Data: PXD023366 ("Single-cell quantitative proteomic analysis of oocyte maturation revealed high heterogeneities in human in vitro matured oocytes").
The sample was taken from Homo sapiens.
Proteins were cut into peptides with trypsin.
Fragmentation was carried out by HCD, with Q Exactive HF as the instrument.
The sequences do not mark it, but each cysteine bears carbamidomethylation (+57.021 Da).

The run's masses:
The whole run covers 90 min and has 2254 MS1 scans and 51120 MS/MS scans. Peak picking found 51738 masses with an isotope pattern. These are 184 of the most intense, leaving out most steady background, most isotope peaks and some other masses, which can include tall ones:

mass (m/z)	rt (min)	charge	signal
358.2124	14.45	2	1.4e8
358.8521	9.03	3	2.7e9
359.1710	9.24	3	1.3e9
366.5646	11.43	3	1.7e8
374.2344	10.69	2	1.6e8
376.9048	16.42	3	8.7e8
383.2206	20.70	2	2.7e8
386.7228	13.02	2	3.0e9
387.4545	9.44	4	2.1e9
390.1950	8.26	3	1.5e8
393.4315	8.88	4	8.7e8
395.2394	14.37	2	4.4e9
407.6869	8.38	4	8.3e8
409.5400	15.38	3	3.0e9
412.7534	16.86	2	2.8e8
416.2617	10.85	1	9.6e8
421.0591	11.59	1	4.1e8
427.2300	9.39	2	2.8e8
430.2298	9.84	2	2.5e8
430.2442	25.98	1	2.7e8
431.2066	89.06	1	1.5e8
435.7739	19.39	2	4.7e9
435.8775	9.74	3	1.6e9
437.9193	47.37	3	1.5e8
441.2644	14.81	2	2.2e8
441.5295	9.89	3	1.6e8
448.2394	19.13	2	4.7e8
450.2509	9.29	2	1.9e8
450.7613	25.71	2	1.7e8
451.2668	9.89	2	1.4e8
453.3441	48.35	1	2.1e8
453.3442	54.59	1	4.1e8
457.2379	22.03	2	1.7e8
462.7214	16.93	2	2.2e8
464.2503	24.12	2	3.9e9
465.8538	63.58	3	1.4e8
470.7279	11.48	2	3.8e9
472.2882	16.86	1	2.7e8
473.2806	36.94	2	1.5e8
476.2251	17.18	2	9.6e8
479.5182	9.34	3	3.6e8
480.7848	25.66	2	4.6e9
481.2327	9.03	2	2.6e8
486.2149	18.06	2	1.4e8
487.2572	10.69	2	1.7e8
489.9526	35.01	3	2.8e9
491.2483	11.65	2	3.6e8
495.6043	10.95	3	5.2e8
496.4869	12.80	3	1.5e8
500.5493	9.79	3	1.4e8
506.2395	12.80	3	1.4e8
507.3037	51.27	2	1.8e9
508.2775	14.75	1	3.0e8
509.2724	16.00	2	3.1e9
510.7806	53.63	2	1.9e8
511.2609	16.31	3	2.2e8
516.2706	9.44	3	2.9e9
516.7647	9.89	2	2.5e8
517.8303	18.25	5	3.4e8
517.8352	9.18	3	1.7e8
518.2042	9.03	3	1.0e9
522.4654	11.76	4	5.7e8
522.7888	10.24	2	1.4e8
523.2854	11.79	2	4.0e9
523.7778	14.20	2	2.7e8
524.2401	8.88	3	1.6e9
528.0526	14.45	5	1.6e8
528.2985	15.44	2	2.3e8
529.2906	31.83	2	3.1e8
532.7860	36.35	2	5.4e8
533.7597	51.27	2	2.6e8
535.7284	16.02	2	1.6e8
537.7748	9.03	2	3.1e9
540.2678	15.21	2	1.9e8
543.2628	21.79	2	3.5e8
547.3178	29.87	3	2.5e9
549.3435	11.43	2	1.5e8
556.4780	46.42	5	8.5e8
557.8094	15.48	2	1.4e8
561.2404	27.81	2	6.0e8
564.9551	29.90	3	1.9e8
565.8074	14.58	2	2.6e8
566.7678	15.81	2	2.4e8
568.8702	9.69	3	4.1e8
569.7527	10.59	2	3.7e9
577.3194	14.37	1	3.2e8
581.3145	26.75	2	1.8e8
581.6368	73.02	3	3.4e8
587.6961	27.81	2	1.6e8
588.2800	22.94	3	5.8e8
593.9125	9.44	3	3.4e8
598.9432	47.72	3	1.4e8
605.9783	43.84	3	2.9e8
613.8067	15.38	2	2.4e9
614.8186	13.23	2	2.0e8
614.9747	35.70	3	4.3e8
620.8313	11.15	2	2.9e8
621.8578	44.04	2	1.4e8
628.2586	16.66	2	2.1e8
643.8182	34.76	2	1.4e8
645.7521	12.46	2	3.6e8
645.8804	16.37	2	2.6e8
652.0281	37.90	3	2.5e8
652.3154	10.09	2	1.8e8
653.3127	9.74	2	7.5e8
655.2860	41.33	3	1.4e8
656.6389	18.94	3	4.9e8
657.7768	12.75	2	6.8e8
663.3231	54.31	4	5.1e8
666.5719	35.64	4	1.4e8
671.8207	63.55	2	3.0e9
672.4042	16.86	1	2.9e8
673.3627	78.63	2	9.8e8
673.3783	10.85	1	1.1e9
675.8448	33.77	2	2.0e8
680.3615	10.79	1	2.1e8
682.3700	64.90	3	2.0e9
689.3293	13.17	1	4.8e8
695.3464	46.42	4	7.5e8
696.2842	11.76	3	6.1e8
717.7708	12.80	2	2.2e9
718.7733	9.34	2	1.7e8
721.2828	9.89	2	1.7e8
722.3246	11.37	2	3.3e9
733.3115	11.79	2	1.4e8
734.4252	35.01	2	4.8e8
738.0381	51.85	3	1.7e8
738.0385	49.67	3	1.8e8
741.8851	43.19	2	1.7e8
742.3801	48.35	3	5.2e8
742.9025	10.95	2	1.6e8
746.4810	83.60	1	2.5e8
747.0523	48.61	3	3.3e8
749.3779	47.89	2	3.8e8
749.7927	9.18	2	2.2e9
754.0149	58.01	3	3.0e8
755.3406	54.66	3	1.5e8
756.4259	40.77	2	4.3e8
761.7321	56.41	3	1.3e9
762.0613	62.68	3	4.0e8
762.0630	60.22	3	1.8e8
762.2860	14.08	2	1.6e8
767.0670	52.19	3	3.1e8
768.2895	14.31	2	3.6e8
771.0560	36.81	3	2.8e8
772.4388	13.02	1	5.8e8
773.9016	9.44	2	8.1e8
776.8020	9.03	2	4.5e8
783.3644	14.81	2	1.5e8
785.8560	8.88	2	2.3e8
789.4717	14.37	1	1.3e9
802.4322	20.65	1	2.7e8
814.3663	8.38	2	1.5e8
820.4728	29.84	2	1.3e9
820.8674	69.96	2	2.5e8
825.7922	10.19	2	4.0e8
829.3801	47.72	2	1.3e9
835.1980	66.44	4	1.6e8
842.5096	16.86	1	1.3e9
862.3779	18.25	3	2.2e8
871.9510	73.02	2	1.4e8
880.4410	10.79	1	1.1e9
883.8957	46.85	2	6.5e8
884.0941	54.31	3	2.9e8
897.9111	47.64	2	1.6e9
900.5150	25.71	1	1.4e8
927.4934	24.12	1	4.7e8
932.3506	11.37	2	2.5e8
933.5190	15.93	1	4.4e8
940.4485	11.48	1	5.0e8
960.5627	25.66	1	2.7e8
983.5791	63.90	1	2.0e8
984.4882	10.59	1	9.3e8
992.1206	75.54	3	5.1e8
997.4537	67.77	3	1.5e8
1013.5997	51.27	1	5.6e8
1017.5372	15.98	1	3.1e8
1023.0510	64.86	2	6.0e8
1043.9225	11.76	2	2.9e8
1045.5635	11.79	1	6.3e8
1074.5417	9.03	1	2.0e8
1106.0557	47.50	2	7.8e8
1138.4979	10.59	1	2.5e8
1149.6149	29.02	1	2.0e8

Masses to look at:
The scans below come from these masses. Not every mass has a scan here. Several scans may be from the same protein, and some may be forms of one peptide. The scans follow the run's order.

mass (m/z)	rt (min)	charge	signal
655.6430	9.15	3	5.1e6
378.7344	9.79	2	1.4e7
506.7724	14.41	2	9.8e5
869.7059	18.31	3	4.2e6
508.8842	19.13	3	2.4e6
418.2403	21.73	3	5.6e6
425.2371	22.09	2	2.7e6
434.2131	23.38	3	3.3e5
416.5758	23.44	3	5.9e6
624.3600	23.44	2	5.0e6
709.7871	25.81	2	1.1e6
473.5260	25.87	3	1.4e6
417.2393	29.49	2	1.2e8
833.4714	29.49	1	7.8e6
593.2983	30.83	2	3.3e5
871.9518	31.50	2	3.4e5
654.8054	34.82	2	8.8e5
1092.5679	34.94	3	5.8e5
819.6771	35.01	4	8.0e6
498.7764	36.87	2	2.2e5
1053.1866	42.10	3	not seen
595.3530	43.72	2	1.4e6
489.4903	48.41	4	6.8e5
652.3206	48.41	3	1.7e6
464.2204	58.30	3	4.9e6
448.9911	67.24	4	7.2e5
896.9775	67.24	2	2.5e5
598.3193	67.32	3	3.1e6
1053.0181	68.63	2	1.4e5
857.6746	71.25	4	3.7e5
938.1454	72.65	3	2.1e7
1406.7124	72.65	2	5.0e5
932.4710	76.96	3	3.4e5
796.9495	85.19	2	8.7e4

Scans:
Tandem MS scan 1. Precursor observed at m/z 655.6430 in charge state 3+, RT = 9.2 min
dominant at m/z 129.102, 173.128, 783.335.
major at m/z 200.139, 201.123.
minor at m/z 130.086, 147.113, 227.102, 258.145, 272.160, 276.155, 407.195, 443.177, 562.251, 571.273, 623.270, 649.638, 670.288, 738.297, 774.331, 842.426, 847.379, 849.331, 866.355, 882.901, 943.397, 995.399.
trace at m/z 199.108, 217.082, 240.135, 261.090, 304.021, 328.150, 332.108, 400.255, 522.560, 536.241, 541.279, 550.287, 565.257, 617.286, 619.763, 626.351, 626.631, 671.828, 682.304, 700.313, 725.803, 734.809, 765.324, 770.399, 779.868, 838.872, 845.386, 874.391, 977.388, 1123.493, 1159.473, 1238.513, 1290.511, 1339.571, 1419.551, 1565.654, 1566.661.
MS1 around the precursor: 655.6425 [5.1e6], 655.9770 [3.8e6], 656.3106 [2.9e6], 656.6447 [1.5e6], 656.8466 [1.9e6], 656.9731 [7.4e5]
Labelled peaks: 147.113: y1, 276.155: y2, 407.195: y3, 536.241: y4, 623.270: y5, 738.297: y6, 866.355: y7, 995.399: y8, 1123.493: y9, 562.251: y9++, 1238.513: y10, 619.763: y10++, 1339.571: y11, 670.288: y11++, 734.809: y12++, 1565.654: y13, 783.335: y13++, 847.379: y14++, 565.257: y14+++, 882.901: y15++, 626.631: y16+++, 201.123: b2, 272.160: b3, 400.255: b4, 626.351: b6, 842.426: b8, 550.287: b10++, 671.828: b12++, 779.868: b14++, 845.386: b15++, 129.102: y1-H2O, 130.086: y1-NH3, 258.145: y2-H2O, 849.331: y7-NH3, 977.388: y8-H2O, 725.803: y12-H2O++, 774.331: y13-H2O++, 838.872: y14-NH3++, 874.391: y15-NH3++, 541.279: b10-H2O++, 173.128: a2, 649.638: prec-H2O+++, 199.108: internal PE-CO, 200.139: internal AK, 217.082: internal TD, 227.102: internal PE, 261.090: internal EM, 328.150: internal PET, 332.108: internal DSE, 443.177: internal PETD, 571.273: internal PETDK, 700.313: internal PETDKE, 1566.661: y13 isotope
Peptide matches: {"SLAKPETDKEQDSEMEK": "high"}
From: Nuclear autoantigenic sperm protein (NASP, P49321)

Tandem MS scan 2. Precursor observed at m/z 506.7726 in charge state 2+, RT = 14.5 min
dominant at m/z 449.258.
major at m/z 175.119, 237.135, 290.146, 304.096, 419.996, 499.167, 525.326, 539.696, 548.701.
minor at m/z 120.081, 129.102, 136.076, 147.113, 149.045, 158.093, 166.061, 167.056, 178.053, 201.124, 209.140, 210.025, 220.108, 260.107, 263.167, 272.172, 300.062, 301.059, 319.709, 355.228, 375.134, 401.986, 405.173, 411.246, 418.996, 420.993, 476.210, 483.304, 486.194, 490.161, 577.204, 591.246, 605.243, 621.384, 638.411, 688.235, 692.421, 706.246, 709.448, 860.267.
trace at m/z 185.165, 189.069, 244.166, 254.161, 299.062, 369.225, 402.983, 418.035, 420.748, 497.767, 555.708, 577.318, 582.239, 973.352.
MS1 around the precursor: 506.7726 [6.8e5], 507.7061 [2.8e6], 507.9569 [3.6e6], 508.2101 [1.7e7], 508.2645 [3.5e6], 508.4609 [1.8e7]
Labelled peaks: 175.119: y1, 272.172: y2, 525.326: y4, 263.167: y4++, 638.411: y5, 319.709: y5++, 709.448: y6, 355.228: y6++, 420.748: y7++, 449.258: y8++, 304.096: b3, 375.134: b4, 158.093: y1-NH3, 254.161: y2-H2O, 411.246: y3-NH3, 621.384: y5-NH3, 692.421: y6-NH3, 497.767: prec-H2O++, 260.107: internal GMA
Peptide matches: {"DGMALPRPR": "high"}
From: Major vault protein (MVP, Q14764)

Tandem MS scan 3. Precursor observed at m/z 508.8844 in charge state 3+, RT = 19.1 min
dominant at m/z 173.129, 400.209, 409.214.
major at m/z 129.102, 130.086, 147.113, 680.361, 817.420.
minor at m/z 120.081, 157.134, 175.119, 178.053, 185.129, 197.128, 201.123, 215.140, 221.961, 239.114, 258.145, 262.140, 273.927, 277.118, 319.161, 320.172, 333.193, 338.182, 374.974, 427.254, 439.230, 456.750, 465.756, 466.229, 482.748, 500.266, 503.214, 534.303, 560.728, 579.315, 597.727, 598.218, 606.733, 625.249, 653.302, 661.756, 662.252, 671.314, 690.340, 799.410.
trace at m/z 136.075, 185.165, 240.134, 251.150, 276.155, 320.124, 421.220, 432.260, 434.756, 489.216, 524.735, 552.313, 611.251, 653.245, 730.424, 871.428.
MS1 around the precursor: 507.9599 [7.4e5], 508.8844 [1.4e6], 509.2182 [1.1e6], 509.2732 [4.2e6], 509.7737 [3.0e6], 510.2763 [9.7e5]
Labelled peaks: 147.113: y1, 276.155: y2, 606.733: y10++, 185.129: b2, 129.102: y1-H2O, 130.086: y1-NH3, 258.145: y2-H2O, 597.727: y10-H2O++, 598.218: y10-NH3++, 661.756: y11-H2O++, 662.252: y11-NH3++, 157.134: a2, 503.214: prec-NH3+++
Peptide matches: {"ALQPLEEGEDEEK with a calcium ion in place of two protons (+37.947 Da) (unlocalised)": "low"}
From: Major vault protein (MVP, Q14764), if the peptide is right

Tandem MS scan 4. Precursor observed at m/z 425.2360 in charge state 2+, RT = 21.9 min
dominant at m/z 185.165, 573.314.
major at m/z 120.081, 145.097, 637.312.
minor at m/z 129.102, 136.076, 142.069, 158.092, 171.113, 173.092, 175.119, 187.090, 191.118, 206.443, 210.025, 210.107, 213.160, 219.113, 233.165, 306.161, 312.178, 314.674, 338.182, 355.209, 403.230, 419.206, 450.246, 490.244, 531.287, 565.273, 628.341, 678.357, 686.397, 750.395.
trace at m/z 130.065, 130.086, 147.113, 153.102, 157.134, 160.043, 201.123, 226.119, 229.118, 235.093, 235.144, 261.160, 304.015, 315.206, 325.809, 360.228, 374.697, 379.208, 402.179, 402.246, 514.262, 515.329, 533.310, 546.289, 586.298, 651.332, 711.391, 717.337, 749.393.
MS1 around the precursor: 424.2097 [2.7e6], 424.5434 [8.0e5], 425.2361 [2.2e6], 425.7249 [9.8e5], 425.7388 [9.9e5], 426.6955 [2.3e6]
Labelled peaks: 175.119: y1, 419.206: y3, 490.244: y4, 637.312: y5, 750.395: y6, 213.160: b2, 360.228: b3, 158.092: y1-NH3, 355.209: y3-CH4SO, 402.179: y3-NH3, 573.314: y5-CH4SO, 686.397: y6-CH4SO, 185.165: a2, 120.081: immonium F
Peptide matches: {"VLFAPM(ox)R": "high"}
From: Major vault protein (MVP, Q14764)

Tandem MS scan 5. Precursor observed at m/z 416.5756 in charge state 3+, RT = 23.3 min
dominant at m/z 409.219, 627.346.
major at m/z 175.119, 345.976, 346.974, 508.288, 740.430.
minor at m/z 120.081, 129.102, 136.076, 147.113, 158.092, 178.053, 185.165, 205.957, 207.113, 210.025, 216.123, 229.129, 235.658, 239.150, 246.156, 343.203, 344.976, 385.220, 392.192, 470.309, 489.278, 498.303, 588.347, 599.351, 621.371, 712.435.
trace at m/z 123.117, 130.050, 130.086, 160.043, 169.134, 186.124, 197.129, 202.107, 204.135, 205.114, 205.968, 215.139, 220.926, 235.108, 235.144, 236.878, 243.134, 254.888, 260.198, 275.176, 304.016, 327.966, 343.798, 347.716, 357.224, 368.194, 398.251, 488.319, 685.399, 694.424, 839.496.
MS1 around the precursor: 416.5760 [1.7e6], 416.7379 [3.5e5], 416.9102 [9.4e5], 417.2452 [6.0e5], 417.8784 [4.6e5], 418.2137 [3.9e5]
Labelled peaks: 175.119: y1, 246.156: y2, 409.219: y3, 205.114: y3++, 508.288: y4, 621.371: y5, 385.220: b3, 498.303: b4, 627.346: b5, 740.430: b6, 839.496: b7, 158.092: y1-NH3, 229.129: y2-NH3, 392.192: y3-NH3, 239.150: b2-NH3, 120.081: b2-NH3++, 368.194: b3-NH3, 357.224: a3, 470.309: a4, 599.351: a5, 712.435: a6, 207.113: internal YA-CO, 215.139: internal EL-CO, 235.108: internal YA, 243.134: internal EL, 136.076: immonium Y
Peptide matches: {"VRELELVYAR": "high"}
From: Major vault protein (MVP, Q14764)

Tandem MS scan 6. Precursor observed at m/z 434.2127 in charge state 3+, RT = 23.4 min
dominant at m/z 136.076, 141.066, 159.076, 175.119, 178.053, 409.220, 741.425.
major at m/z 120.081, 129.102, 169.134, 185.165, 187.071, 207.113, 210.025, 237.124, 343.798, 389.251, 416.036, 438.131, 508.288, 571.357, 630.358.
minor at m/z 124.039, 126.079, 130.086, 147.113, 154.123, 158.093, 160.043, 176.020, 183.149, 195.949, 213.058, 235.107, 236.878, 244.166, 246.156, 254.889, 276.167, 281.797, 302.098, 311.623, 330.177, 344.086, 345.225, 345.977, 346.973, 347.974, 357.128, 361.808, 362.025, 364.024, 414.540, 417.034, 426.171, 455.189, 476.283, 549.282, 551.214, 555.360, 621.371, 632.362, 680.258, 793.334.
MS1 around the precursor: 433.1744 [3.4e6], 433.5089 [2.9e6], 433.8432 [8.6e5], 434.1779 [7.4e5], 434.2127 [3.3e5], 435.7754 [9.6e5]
Relative to scan 5, the neutral mass is about 52.91 Da heavier. Recurring here: scan 5's y1, y2, y3, y4 and y5. Moved by the same mass: that scan's b3 to 438.131, b4 to 551.214, b5 to 680.258, b6 to 793.334.
Labelled peaks: 175.119: y1, 246.156: y2, 409.220: y3, 508.288: y4, 621.371: y5, 438.131: b3, 551.214: b4, 680.258: b5, 793.334: b6, 158.093: y1-NH3, 120.081: b2-NH3++, 136.076: immonium Y
Peptide matches: {"VRELELVYAR with an iron(III) ion in place of three protons (+52.911 Da) (unlocalised)": "fairly high"}
From: Major vault protein (MVP, Q14764)

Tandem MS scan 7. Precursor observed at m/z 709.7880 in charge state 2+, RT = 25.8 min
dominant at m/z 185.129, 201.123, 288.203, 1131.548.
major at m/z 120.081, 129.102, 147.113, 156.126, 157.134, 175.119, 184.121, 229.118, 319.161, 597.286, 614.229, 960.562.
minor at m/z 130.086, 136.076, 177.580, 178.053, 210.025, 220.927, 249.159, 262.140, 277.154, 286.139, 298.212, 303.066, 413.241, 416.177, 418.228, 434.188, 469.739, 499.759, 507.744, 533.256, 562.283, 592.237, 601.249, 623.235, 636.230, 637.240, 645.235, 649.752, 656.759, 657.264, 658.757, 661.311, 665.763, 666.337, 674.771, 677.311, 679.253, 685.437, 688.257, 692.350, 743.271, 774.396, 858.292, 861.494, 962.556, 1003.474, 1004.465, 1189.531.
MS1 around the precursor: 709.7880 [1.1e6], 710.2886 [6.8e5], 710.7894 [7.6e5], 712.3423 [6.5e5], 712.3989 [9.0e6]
Labelled peaks: 147.113: y1, 262.140: y2, 319.161: y3, 434.188: y4, 562.283: y5, 677.311: y6, 185.129: b2, 298.212: b3, 413.241: b4, 129.102: y1-H2O, 130.086: y1-NH3, 416.177: y4-H2O, 157.134: a2, 120.081: immonium F
Peptide matches: {"ALLDFEDKDGDK with an iron(III) ion in place of three protons (+52.911 Da); the site is not settled": "fairly high"}
From: Major vault protein (MVP, Q14764)

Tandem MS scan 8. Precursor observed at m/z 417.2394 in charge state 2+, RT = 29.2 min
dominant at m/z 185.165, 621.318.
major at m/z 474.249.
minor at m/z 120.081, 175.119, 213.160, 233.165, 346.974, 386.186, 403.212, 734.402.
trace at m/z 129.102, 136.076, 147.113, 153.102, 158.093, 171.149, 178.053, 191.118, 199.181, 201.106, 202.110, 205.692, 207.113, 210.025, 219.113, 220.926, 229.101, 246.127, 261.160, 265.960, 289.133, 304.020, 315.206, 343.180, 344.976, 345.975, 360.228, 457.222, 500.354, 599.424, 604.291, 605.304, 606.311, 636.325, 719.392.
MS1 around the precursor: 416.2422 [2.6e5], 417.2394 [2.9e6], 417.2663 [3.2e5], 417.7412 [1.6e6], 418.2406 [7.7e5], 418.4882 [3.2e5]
Compared with scan 4, this peptide measures about 15.99 Da lighter. The peaks in common include scan 4's b2, b3 and y1. Moved by the same mass: scan 4's y3 to 403.212, y4 to 474.249, y5 to 621.318, y6 to 734.402.
Labelled peaks: 175.119: y1, 403.212: y3, 474.249: y4, 621.318: y5, 734.402: y6, 213.160: b2, 360.228: b3, 158.093: y1-NH3, 289.133: y2-NH3, 386.186: y3-NH3, 457.222: y4-NH3, 604.291: y5-NH3, 185.165: a2, 191.118: internal FA-CO, 201.106: internal PM-CO, 219.113: internal FA, 229.101: internal PM, 233.165: internal LF-CO, 261.160: internal LF, 120.081: immonium F
Peptide matches: {"VLFAPMR": "high"}
From: Major vault protein (MVP, Q14764)

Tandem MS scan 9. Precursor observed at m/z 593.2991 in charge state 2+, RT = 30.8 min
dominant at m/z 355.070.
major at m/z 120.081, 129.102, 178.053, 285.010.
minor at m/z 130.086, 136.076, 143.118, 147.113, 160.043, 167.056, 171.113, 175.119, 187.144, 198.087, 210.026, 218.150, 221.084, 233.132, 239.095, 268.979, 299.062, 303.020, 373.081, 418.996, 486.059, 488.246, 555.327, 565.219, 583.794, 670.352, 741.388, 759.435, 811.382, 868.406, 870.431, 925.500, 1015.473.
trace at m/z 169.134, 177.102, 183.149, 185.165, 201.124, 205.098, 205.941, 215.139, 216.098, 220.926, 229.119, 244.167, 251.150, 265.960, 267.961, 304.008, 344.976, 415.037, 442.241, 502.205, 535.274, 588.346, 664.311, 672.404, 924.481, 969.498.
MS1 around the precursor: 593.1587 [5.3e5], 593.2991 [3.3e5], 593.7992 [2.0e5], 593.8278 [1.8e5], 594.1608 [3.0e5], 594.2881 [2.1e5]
Labelled peaks: 147.113: y1, 218.150: y2, 535.274: y5, 664.311: y6, 811.382: y7, 868.406: y8, 1015.473: y9, 171.113: b2, 129.102: y1-H2O, 130.086: y1-NH3, 201.124: y2-NH3, 143.118: a2, 120.081: immonium F
Peptide matches: {"AVFGFETSEAK": "fairly high"}
From: Major vault protein (MVP, Q14764)

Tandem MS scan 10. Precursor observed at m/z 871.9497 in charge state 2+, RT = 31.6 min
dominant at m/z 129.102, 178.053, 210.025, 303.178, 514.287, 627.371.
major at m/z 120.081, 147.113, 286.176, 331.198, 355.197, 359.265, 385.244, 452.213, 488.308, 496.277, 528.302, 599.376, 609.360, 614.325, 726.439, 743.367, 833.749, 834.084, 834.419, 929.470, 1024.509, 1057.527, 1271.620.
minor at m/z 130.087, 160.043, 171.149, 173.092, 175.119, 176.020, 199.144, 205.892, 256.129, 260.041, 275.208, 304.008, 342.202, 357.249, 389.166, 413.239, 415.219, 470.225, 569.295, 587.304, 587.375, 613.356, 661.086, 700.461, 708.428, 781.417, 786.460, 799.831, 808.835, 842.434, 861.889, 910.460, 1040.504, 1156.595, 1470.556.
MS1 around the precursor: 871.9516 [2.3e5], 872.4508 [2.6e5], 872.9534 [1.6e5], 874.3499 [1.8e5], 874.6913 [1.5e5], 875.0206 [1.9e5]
Labelled peaks: 175.119: y1, 303.178: y2, 614.325: y5, 743.367: y6, 842.434: y7, 929.470: y8, 1057.527: y9, 1156.595: y10, 1271.620: y11, 199.144: b2, 286.176: b3, 587.304: b6, 1040.504: y9-NH3, 355.197: b4-H2O, 569.295: b6-H2O, 171.149: a2, 389.166: internal SSVD
Peptide matches: {"VVSSVDVQSVEPVDQR": "high"}
From: Major vault protein (MVP, Q14764)

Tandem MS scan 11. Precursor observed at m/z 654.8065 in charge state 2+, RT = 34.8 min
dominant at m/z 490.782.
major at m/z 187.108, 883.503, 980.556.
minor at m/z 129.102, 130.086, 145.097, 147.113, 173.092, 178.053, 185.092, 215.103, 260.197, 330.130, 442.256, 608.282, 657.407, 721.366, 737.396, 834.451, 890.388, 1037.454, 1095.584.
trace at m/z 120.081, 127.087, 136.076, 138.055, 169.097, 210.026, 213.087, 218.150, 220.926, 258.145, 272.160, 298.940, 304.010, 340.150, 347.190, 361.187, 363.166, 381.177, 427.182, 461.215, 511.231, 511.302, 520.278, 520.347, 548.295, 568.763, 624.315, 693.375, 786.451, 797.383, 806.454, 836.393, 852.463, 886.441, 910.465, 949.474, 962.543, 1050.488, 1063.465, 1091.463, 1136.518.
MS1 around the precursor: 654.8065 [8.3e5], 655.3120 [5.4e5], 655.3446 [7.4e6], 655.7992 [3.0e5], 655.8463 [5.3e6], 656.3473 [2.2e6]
Labelled peaks: 147.113: y1, 218.150: y2, 347.190: y3, 890.388: y8, 1037.454: y9, 1136.518: y10, 568.763: y10++, 173.092: b2, 272.160: b3, 1091.463: b10, 129.102: y1-H2O, 130.086: y1-NH3, 145.097: a2, 1063.465: a10, 120.081: immonium F
Peptide matches: {"TAVFGFETSEAK with a sodium ion in place of a proton (+21.982 Da) (unlocalised)": "fairly high"}
From: Major vault protein (MVP, Q14764)

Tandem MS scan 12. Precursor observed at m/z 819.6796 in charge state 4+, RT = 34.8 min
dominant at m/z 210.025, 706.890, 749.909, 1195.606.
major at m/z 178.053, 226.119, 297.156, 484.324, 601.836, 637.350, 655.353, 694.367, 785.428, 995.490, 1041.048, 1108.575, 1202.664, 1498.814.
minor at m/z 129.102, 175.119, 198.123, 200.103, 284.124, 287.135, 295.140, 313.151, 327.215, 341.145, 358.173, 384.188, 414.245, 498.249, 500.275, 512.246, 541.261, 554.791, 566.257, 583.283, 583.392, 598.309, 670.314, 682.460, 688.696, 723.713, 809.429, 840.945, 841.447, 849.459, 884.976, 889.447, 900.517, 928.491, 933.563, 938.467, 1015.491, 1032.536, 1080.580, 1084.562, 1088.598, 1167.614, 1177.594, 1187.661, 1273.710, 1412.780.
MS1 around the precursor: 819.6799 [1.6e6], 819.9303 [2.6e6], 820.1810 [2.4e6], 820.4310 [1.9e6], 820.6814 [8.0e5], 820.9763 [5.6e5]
Labelled peaks: 175.119: y1, 484.324: y4, 583.392: y5, 682.460: y6, 933.563: y8, 1202.664: y11, 601.836: y11++, 1273.710: y12, 637.350: y12++, 1498.814: y14, 749.909: y14++, 500.275: y14+++, 785.428: y15++, 849.459: y16++, 884.976: y17++, 928.491: y18++, 1041.048: y20++, 694.367: y20+++, 1084.562: y21++, 327.215: b3, 414.245: b4, 655.353: b7, 809.429: b9, 938.467: b10, 995.490: b11, 498.249: b11++, 1108.575: b12, 554.791: b12++, 1195.606: b13, 598.309: b13++, 889.447: b19++, 840.945: y16-NH3++, 1032.536: y20-NH3++, 1177.594: b13-H2O, 1080.580: a12, 1167.614: a13, 198.123: internal PQ-CO, 200.103: internal AQ, 226.119: internal PQ, 284.124: internal PGE, 287.135: internal QSA, 295.140: internal SPQ-H2O, 297.156: internal QAP, 313.151: internal SPQ, 341.145: internal PGEG, 358.173: internal SAQA, 384.188: internal PQSA, 512.246: internal PQSAQ, 541.261: internal PGEGIS, 566.257: internal PQAPGD, 583.283: internal PQSAQA, 841.447: y16-NH3++ isotope
Peptide matches: {"RVASGPSPGEGISPQSAQAPQAPGDNHVVPVLR": "high"}
From: Major vault protein (MVP, Q14764)
Likely also present: KVPQVSTPTLVEVSR (2+, m/z 820.48): 900.517: y8, 1088.598: y10, 1187.661: y11, 1412.780: y13

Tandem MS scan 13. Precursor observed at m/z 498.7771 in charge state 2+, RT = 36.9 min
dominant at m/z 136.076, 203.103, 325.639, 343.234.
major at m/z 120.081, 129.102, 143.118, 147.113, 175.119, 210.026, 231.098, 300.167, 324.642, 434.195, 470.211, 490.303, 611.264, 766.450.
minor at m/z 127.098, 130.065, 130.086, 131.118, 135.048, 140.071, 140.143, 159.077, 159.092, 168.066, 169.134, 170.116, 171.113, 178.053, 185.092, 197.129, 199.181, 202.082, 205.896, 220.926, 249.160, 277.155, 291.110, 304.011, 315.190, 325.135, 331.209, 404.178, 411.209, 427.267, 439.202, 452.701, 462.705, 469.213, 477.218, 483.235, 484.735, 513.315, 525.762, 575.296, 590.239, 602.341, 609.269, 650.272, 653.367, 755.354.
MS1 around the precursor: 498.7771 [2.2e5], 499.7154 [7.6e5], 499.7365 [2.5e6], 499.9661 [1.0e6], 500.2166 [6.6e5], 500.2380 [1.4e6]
Labelled peaks: 147.113: y1, 343.234: y3, 490.303: y4, 653.367: y5, 766.450: y6, 231.098: b2, 129.102: y1-H2O, 130.086: y1-NH3, 203.103: a2, 120.081: immonium F, 136.076: immonium Y
Peptide matches: {"TELYFPVK": "high"}
From: Histone H2B.N (H2BN1, P0DW85)

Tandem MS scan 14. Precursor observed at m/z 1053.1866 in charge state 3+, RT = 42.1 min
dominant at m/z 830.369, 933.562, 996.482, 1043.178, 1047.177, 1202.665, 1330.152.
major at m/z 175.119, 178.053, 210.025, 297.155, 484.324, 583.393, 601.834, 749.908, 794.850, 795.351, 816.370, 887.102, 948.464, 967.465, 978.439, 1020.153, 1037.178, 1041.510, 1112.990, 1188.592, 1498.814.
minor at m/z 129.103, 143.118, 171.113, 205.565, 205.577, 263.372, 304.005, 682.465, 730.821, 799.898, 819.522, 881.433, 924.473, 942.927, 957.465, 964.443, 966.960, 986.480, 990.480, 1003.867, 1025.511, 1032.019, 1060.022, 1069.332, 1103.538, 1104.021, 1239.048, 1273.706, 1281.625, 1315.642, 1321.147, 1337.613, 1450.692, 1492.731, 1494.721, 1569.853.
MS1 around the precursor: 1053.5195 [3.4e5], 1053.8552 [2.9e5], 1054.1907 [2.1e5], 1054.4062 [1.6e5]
Labelled peaks: none made
Peptide matches: unknown

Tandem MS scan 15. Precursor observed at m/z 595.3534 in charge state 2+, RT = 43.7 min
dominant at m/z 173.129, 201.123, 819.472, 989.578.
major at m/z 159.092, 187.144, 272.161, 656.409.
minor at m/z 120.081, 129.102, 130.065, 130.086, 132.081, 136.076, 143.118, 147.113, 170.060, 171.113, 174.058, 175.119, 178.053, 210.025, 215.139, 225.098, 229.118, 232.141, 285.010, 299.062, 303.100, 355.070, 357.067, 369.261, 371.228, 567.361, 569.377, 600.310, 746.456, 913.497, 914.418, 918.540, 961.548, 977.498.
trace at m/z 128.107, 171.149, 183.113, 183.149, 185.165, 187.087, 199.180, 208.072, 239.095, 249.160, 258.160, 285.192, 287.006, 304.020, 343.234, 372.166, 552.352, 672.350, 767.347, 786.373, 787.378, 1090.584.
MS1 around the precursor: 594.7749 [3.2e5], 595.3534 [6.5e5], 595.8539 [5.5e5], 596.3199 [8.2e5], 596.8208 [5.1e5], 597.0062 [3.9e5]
Labelled peaks: 175.119: y1, 569.377: y5, 285.192: y5++, 656.409: y6, 819.472: y7, 918.540: y8, 989.578: y9, 201.123: b2, 272.161: b3, 371.228: b4, 552.352: y5-NH3, 183.113: b2-H2O, 173.129: a2, 343.234: a4, 143.118: internal VA-CO, 171.113: internal VA, 136.076: immonium Y
Peptide matches: {"TVAVYSPLALR": "high"}
From: Zygote arrest protein 1 (ZAR1, Q86SH2)

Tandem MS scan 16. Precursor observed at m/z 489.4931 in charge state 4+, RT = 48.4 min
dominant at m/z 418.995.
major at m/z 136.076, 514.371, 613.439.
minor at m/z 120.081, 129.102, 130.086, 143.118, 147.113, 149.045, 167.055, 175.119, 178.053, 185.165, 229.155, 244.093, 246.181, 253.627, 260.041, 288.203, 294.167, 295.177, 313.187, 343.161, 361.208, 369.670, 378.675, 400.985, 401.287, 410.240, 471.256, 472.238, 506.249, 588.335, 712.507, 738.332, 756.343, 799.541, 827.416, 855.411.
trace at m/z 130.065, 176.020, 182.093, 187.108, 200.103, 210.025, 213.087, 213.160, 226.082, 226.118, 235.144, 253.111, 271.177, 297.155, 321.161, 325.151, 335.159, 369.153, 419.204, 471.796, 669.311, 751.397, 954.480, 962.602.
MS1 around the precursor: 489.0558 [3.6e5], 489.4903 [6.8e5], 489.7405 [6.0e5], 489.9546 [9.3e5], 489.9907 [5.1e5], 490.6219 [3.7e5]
Labelled peaks: 147.113: y1, 246.181: y2, 361.208: y3, 588.335: y5, 751.397: y6, 200.103: b2, 313.187: b3, 410.240: b4, 129.102: y1-H2O, 130.086: y1-NH3, 229.155: y2-NH3, 471.256: y4-H2O, 472.238: y4-NH3, 182.093: b2-H2O, 295.177: b3-H2O, 343.161: internal VQD, 136.076: immonium Y
Peptide matches: {"QAIPLDENEGIYVQDVK + an aluminium ion in place of three protons (+23.958 Da) (site open)": "fairly high"}
From: Major vault protein (MVP, Q14764)

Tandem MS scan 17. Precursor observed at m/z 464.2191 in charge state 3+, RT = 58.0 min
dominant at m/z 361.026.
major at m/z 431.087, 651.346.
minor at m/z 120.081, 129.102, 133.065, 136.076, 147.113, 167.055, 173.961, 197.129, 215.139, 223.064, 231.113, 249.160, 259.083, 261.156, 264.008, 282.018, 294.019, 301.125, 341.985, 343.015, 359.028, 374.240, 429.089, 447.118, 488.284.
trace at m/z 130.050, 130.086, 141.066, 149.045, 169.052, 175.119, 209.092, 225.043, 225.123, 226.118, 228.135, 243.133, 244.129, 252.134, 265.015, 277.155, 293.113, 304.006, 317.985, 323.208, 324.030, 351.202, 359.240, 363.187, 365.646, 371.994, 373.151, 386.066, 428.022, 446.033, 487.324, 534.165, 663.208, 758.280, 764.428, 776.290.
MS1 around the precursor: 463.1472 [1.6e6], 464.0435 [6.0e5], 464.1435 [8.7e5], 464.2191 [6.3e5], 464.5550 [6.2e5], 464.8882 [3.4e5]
Labelled peaks: 147.113: y1, 261.156: y2, 374.240: y3, 487.324: y4, 243.133: b2, 129.102: y1-H2O, 130.086: y1-NH3, 244.129: y2-NH3, 225.123: b2-H2O, 215.139: a2
Peptide matches: {"ELPPGVEELLNK plus an iron(III) ion in place of three protons (+52.911 Da), site not determined": "low"}
From: Major vault protein (MVP, Q14764), if the peptide is right

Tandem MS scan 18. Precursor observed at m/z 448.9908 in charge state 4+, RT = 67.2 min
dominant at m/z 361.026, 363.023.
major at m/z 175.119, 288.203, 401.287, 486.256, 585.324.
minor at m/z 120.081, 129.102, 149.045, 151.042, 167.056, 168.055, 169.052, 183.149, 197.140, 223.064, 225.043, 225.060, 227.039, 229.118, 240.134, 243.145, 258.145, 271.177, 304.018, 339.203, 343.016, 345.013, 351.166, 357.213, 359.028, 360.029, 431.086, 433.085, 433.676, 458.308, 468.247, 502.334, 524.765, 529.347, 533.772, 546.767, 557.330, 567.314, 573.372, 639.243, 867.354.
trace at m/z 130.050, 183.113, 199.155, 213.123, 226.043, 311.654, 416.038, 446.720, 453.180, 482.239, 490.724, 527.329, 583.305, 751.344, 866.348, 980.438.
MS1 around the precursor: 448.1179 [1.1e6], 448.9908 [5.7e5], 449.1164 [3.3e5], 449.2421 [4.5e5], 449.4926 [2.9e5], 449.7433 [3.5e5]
Labelled peaks: 175.119: y1, 288.203: y2, 401.287: y3, 502.334: y4, 573.372: y5, 258.145: b2, 357.213: b3, 486.256: b4, 585.324: b5, 866.348: b7, 433.676: b7++, 546.767: b9++, 271.177: y2-NH3, 240.134: b2-H2O, 339.203: b3-H2O, 468.247: b4-H2O, 567.314: b5-H2O, 557.330: a5
Peptide matches: {"KEVEVVEIIQATIIR + an iron(III) ion in place of three protons (+52.911 Da) (site open)": "fairly high"}
From: Major vault protein (MVP, Q14764)

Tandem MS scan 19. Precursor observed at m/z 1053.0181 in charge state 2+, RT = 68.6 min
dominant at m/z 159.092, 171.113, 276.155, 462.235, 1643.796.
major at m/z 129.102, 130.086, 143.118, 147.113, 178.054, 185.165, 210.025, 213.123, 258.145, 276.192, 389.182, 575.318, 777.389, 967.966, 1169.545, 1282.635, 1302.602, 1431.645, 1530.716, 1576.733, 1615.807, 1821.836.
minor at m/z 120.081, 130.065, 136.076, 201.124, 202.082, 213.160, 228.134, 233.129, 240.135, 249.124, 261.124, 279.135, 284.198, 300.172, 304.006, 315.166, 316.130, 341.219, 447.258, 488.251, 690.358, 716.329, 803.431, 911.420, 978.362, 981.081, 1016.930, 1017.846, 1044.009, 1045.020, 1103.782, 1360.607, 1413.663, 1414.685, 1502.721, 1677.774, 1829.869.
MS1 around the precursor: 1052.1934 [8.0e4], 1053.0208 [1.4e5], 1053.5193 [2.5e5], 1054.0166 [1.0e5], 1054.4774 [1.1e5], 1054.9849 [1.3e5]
Labelled peaks: 147.113: y1, 276.155: y2, 462.235: y3, 575.318: y4, 803.431: y6, 1169.545: y9, 1282.635: y10, 1413.663: y11, 1576.733: y12, 1677.774: y13, 1821.836: y15, 911.420: y15++, 967.966: y16++, 171.113: b2, 284.198: b3, 341.219: b4, 1302.602: b12, 1431.645: b13, 1530.716: b14, 1643.796: b15, 1829.869: b16, 129.102: y1-H2O, 130.086: y1-NH3, 258.145: y2-H2O, 143.118: a2, 1502.721: a14, 1615.807: a15, 1044.009: prec-H2O++, 185.165: internal VI-CO, 213.160: internal VI, 300.172: internal LW, 316.130: internal WE, 136.076: immonium Y, 159.092: immonium W
Peptide matches: {"AVIGSTYMLTQDEVLWEK plus a sodium ion in place of a proton (+21.982 Da), site not determined": "fairly high"}
From: Major vault protein (MVP, Q14764)

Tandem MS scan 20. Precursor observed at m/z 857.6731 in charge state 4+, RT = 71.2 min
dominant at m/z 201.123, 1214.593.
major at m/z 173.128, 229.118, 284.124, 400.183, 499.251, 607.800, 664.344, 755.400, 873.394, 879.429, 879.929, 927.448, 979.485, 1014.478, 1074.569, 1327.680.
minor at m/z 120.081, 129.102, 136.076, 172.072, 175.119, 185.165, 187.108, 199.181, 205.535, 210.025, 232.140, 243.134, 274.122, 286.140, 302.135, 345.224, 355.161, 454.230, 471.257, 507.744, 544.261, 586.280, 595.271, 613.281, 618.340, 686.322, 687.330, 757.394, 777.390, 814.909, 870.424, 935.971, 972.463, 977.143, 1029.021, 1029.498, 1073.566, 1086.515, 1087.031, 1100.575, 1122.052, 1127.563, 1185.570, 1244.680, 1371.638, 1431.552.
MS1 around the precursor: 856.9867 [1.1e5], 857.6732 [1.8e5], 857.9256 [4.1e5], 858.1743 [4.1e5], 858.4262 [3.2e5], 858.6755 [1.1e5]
Labelled peaks: 175.119: y1, 232.140: y2, 345.224: y3, 618.340: y5, 755.400: y6, 870.424: y7, 927.448: y8, 1014.478: y9, 507.744: y9++, 1127.563: y10, 1214.593: y11, 607.800: y11++, 1327.680: y12, 664.344: y12++, 757.394: y14++, 814.909: y15++, 879.429: y16++, 935.971: y17++, 979.485: y18++, 1029.021: y19++, 1122.052: y21++, 977.143: y28+++, 229.118: b2, 286.140: b3, 400.183: b4, 499.251: b5, 1086.515: b11, 1185.570: b12, 1371.638: b14, 686.322: b14++, 201.123: a2, 471.257: a5, 172.072: internal GN, 187.108: internal VS, 243.134: internal IE, 274.122: internal CI, 284.124: internal DVS-H2O, 302.135: internal DVS, 879.929: y16++ isotope
Peptide matches: {"DLGNVTADKDGVADVSIEDSVISLSGDHCIIGR": "high"}
From: Superoxide dismutase [Cu-Zn] (SOD1, P00441)

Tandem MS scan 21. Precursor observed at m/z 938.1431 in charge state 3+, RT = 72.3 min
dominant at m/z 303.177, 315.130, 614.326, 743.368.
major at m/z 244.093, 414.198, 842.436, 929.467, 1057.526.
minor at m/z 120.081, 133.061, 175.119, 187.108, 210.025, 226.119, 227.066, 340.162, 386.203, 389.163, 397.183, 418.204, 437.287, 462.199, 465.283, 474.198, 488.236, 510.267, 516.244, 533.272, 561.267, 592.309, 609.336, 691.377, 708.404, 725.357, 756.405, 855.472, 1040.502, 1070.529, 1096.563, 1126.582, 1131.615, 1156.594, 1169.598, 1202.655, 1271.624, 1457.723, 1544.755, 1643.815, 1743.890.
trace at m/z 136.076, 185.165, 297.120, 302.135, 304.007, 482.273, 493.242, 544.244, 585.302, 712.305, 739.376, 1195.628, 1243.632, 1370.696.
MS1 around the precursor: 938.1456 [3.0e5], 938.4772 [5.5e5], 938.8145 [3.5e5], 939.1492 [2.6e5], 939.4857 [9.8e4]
Relative to scan 10, this peptide measures about 1069.52 Da heavier. The peaks in common include scan 10's y2, y5, y6, y7, y8, y9, y10 and y11.
Labelled peaks: 175.119: y1, 303.177: y2, 418.204: y3, 614.326: y5, 743.368: y6, 842.436: y7, 929.467: y8, 1057.526: y9, 1156.594: y10, 1271.624: y11, 1370.696: y12, 1457.723: y13, 1544.755: y14, 1643.815: y15, 1126.582: y21++, 244.093: b2, 315.130: b3, 414.198: b4, 561.267: b5, 1070.529: b10, 1169.598: b11, 725.357: y6-H2O, 1040.502: y9-NH3, 227.066: b2-NH3, 297.120: b3-H2O, 544.244: b5-NH3, 386.203: a4, 533.272: a5, 187.108: internal VS, 226.119: internal PQ, 302.135: internal SVD, 340.162: internal PQN, 389.163: internal SSVD, 397.183: internal PQNG, 510.267: internal PQNGL, 609.336: internal PQNGLV, 120.081: immonium F
Peptide matches: {"DQAVFPQNGLVVSSVDVQSVEPVDQR": "high"}
From: Major vault protein (MVP, Q14764)

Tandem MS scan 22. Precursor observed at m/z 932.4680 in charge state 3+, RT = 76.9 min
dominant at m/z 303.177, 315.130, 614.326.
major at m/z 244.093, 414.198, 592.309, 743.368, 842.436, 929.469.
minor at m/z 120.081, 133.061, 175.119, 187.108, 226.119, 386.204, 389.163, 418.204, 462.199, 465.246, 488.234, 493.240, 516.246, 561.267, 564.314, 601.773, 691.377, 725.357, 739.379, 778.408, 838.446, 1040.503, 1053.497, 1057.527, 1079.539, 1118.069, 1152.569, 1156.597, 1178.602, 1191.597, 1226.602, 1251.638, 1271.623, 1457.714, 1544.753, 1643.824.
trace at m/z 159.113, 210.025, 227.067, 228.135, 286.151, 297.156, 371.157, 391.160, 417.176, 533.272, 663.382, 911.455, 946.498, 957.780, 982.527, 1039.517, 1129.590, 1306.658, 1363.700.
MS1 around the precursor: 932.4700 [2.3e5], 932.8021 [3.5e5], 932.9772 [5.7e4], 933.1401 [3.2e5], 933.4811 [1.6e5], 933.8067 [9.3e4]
Labelled peaks: 175.119: y1, 303.177: y2, 418.204: y3, 614.326: y5, 743.368: y6, 842.436: y7, 929.469: y8, 1057.527: y9, 1156.597: y10, 1271.623: y11, 1457.714: y13, 1544.753: y14, 1643.824: y15, 1118.069: y21++, 1191.597: y22++, 244.093: b2, 315.130: b3, 414.198: b4, 561.267: b5, 1053.497: b10, 1152.569: b11, 1251.638: b12, 286.151: y2-NH3, 725.357: y6-H2O, 911.455: y8-H2O, 1039.517: y9-H2O, 1040.503: y9-NH3, 227.067: b2-NH3, 386.204: a4, 533.272: a5, 159.113: internal VS-CO, 187.108: internal VS, 226.119: internal PQ, 228.135: internal VQ, 389.163: internal SSVD, 493.240: internal PQN(-nh3)GL, 592.309: internal PQN(-nh3)GLV, 120.081: immonium F
Peptide matches: {"DQAVFPQN(-nh3)GLVVSSVDVQSVEPVDQR": "low", "DQAVFPQ(-nh3)NGLVVSSVDVQSVEPVDQR": "very low"}
Too few site-determining ions to place the modification firmly.
From: Major vault protein (MVP, Q14764), if the peptide is right

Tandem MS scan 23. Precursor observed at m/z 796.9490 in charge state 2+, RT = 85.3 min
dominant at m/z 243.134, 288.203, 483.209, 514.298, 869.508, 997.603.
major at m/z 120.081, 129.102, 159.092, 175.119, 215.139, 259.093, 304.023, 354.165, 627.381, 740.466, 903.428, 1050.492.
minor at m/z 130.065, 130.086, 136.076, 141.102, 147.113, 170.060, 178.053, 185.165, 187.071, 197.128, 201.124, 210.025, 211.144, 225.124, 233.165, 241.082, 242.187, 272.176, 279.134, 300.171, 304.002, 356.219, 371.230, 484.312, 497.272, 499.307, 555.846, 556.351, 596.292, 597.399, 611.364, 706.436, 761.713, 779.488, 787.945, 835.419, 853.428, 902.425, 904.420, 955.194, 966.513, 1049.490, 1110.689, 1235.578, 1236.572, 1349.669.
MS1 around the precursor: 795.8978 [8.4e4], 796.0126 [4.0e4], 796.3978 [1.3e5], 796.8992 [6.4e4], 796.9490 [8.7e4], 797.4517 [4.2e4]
Labelled peaks: 175.119: y1, 288.203: y2, 514.298: y4, 627.381: y5, 740.466: y6, 869.508: y7, 997.603: y8, 499.307: y8++, 1110.689: y9, 555.846: y9++, 611.364: y10++, 243.134: b2, 483.209: b4, 596.292: b5, 853.428: b7, 966.513: b8, 497.272: y4-NH3, 225.124: b2-H2O, 354.165: b3-H2O, 835.419: b7-H2O, 215.139: a2, 787.945: prec-H2O++, 211.144: internal LP, 241.082: internal EE(-h2o), 242.187: internal LK, 356.219: internal ELL, 371.230: internal LKE, 484.312: internal LKEL, 556.351: y9++ isotope
Peptide matches: {"EIEE(-h2o)LKELLPEIR": "medium", "EIE(-h2o)ELKELLPEIR": "very low"}
Too few site-determining ions to place the modification firmly.
From: Nuclear autoantigenic sperm protein (NASP, P49321)

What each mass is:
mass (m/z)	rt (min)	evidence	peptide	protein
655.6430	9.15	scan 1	SLAKPETDKEQDSEMEK	NASP
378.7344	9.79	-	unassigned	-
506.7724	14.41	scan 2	DGMALPRPR	MVP
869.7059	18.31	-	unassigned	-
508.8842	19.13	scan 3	ALQPLEEGEDEEK + a calcium ion in place of two protons (+37.947 Da) (site open) (only a guess)	MVP, if the peptide is right
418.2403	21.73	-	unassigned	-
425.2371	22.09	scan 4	VLFAPM(ox)R	MVP
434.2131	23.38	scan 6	VRELELVYAR and an iron(III) ion in place of three protons (+52.911 Da), position not fixed by the fragments	MVP
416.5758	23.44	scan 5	VRELELVYAR	MVP
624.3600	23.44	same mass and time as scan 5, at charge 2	VRELELVYAR	MVP
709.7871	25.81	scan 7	ALLDFEDKDGDK with an iron(III) ion in place of three protons (+52.911 Da); the site is not settled	MVP
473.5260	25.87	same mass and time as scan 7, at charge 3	ALLDFEDKDGDK + an iron(III) ion in place of three protons (+52.911 Da) (site open)	MVP
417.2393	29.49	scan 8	VLFAPMR	MVP
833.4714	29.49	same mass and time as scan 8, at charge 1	VLFAPMR	MVP
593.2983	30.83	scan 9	AVFGFETSEAK	MVP
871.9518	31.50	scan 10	VVSSVDVQSVEPVDQR	MVP
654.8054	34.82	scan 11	TAVFGFETSEAK + a sodium ion in place of a proton (+21.982 Da) (site open)	MVP
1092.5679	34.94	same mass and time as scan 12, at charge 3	RVASGPSPGEGISPQSAQAPQAPGDNHVVPVLR	MVP
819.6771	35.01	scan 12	RVASGPSPGEGISPQSAQAPQAPGDNHVVPVLR	MVP
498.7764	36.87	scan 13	TELYFPVK	H2BN1
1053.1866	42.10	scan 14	unassigned	-
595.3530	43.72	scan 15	TVAVYSPLALR	ZAR1
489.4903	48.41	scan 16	QAIPLDENEGIYVQDVK with an aluminium ion in place of three protons (+23.958 Da); the site is not settled	MVP
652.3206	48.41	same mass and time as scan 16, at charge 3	QAIPLDENEGIYVQDVK, carrying an aluminium ion in place of three protons (+23.958 Da) at an undetermined site	MVP
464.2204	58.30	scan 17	ELPPGVEELLNK and an iron(III) ion in place of three protons (+52.911 Da), position not fixed by the fragments (only a guess)	MVP, if the peptide is right
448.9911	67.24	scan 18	KEVEVVEIIQATIIR, carrying an iron(III) ion in place of three protons (+52.911 Da) at an undetermined site	MVP
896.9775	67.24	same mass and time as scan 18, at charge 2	KEVEVVEIIQATIIR plus an iron(III) ion in place of three protons (+52.911 Da), site not determined	MVP
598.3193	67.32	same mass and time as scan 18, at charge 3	KEVEVVEIIQATIIR, carrying an iron(III) ion in place of three protons (+52.911 Da) at an undetermined site	MVP
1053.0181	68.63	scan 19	AVIGSTYMLTQDEVLWEK with a sodium ion in place of a proton (+21.982 Da) (unlocalised)	MVP
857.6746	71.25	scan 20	DLGNVTADKDGVADVSIEDSVISLSGDHCIIGR	SOD1
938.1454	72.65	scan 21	DQAVFPQNGLVVSSVDVQSVEPVDQR	MVP
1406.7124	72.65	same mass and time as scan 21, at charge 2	DQAVFPQNGLVVSSVDVQSVEPVDQR	MVP
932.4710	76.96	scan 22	DQAVFPQN(-nh3)GLVVSSVDVQSVEPVDQR (only a guess)	MVP, if the peptide is right
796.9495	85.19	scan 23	EIEE(-h2o)LKELLPEIR (site uncertain)	NASP

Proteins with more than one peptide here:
- Scans 1 and 23: 2 peptides of Nuclear autoantigenic sperm protein (NASP, P49321). These scans cover residues 164-180 and 638-650 of its 788 residues.
- Scans 2, 4, 5, 6, 7, 8, 9, 10, 11, 12, 16, 18, 19 and 21: 12 peptides of Major vault protein (MVP, Q14764). These scans cover residues 43-49, 125-136, 155-169, 378-394, 400-417, 601-612, 615-649, 765-774 and 861-893 of its 893 residues. Scans 3, 17 and 22 may belong here too.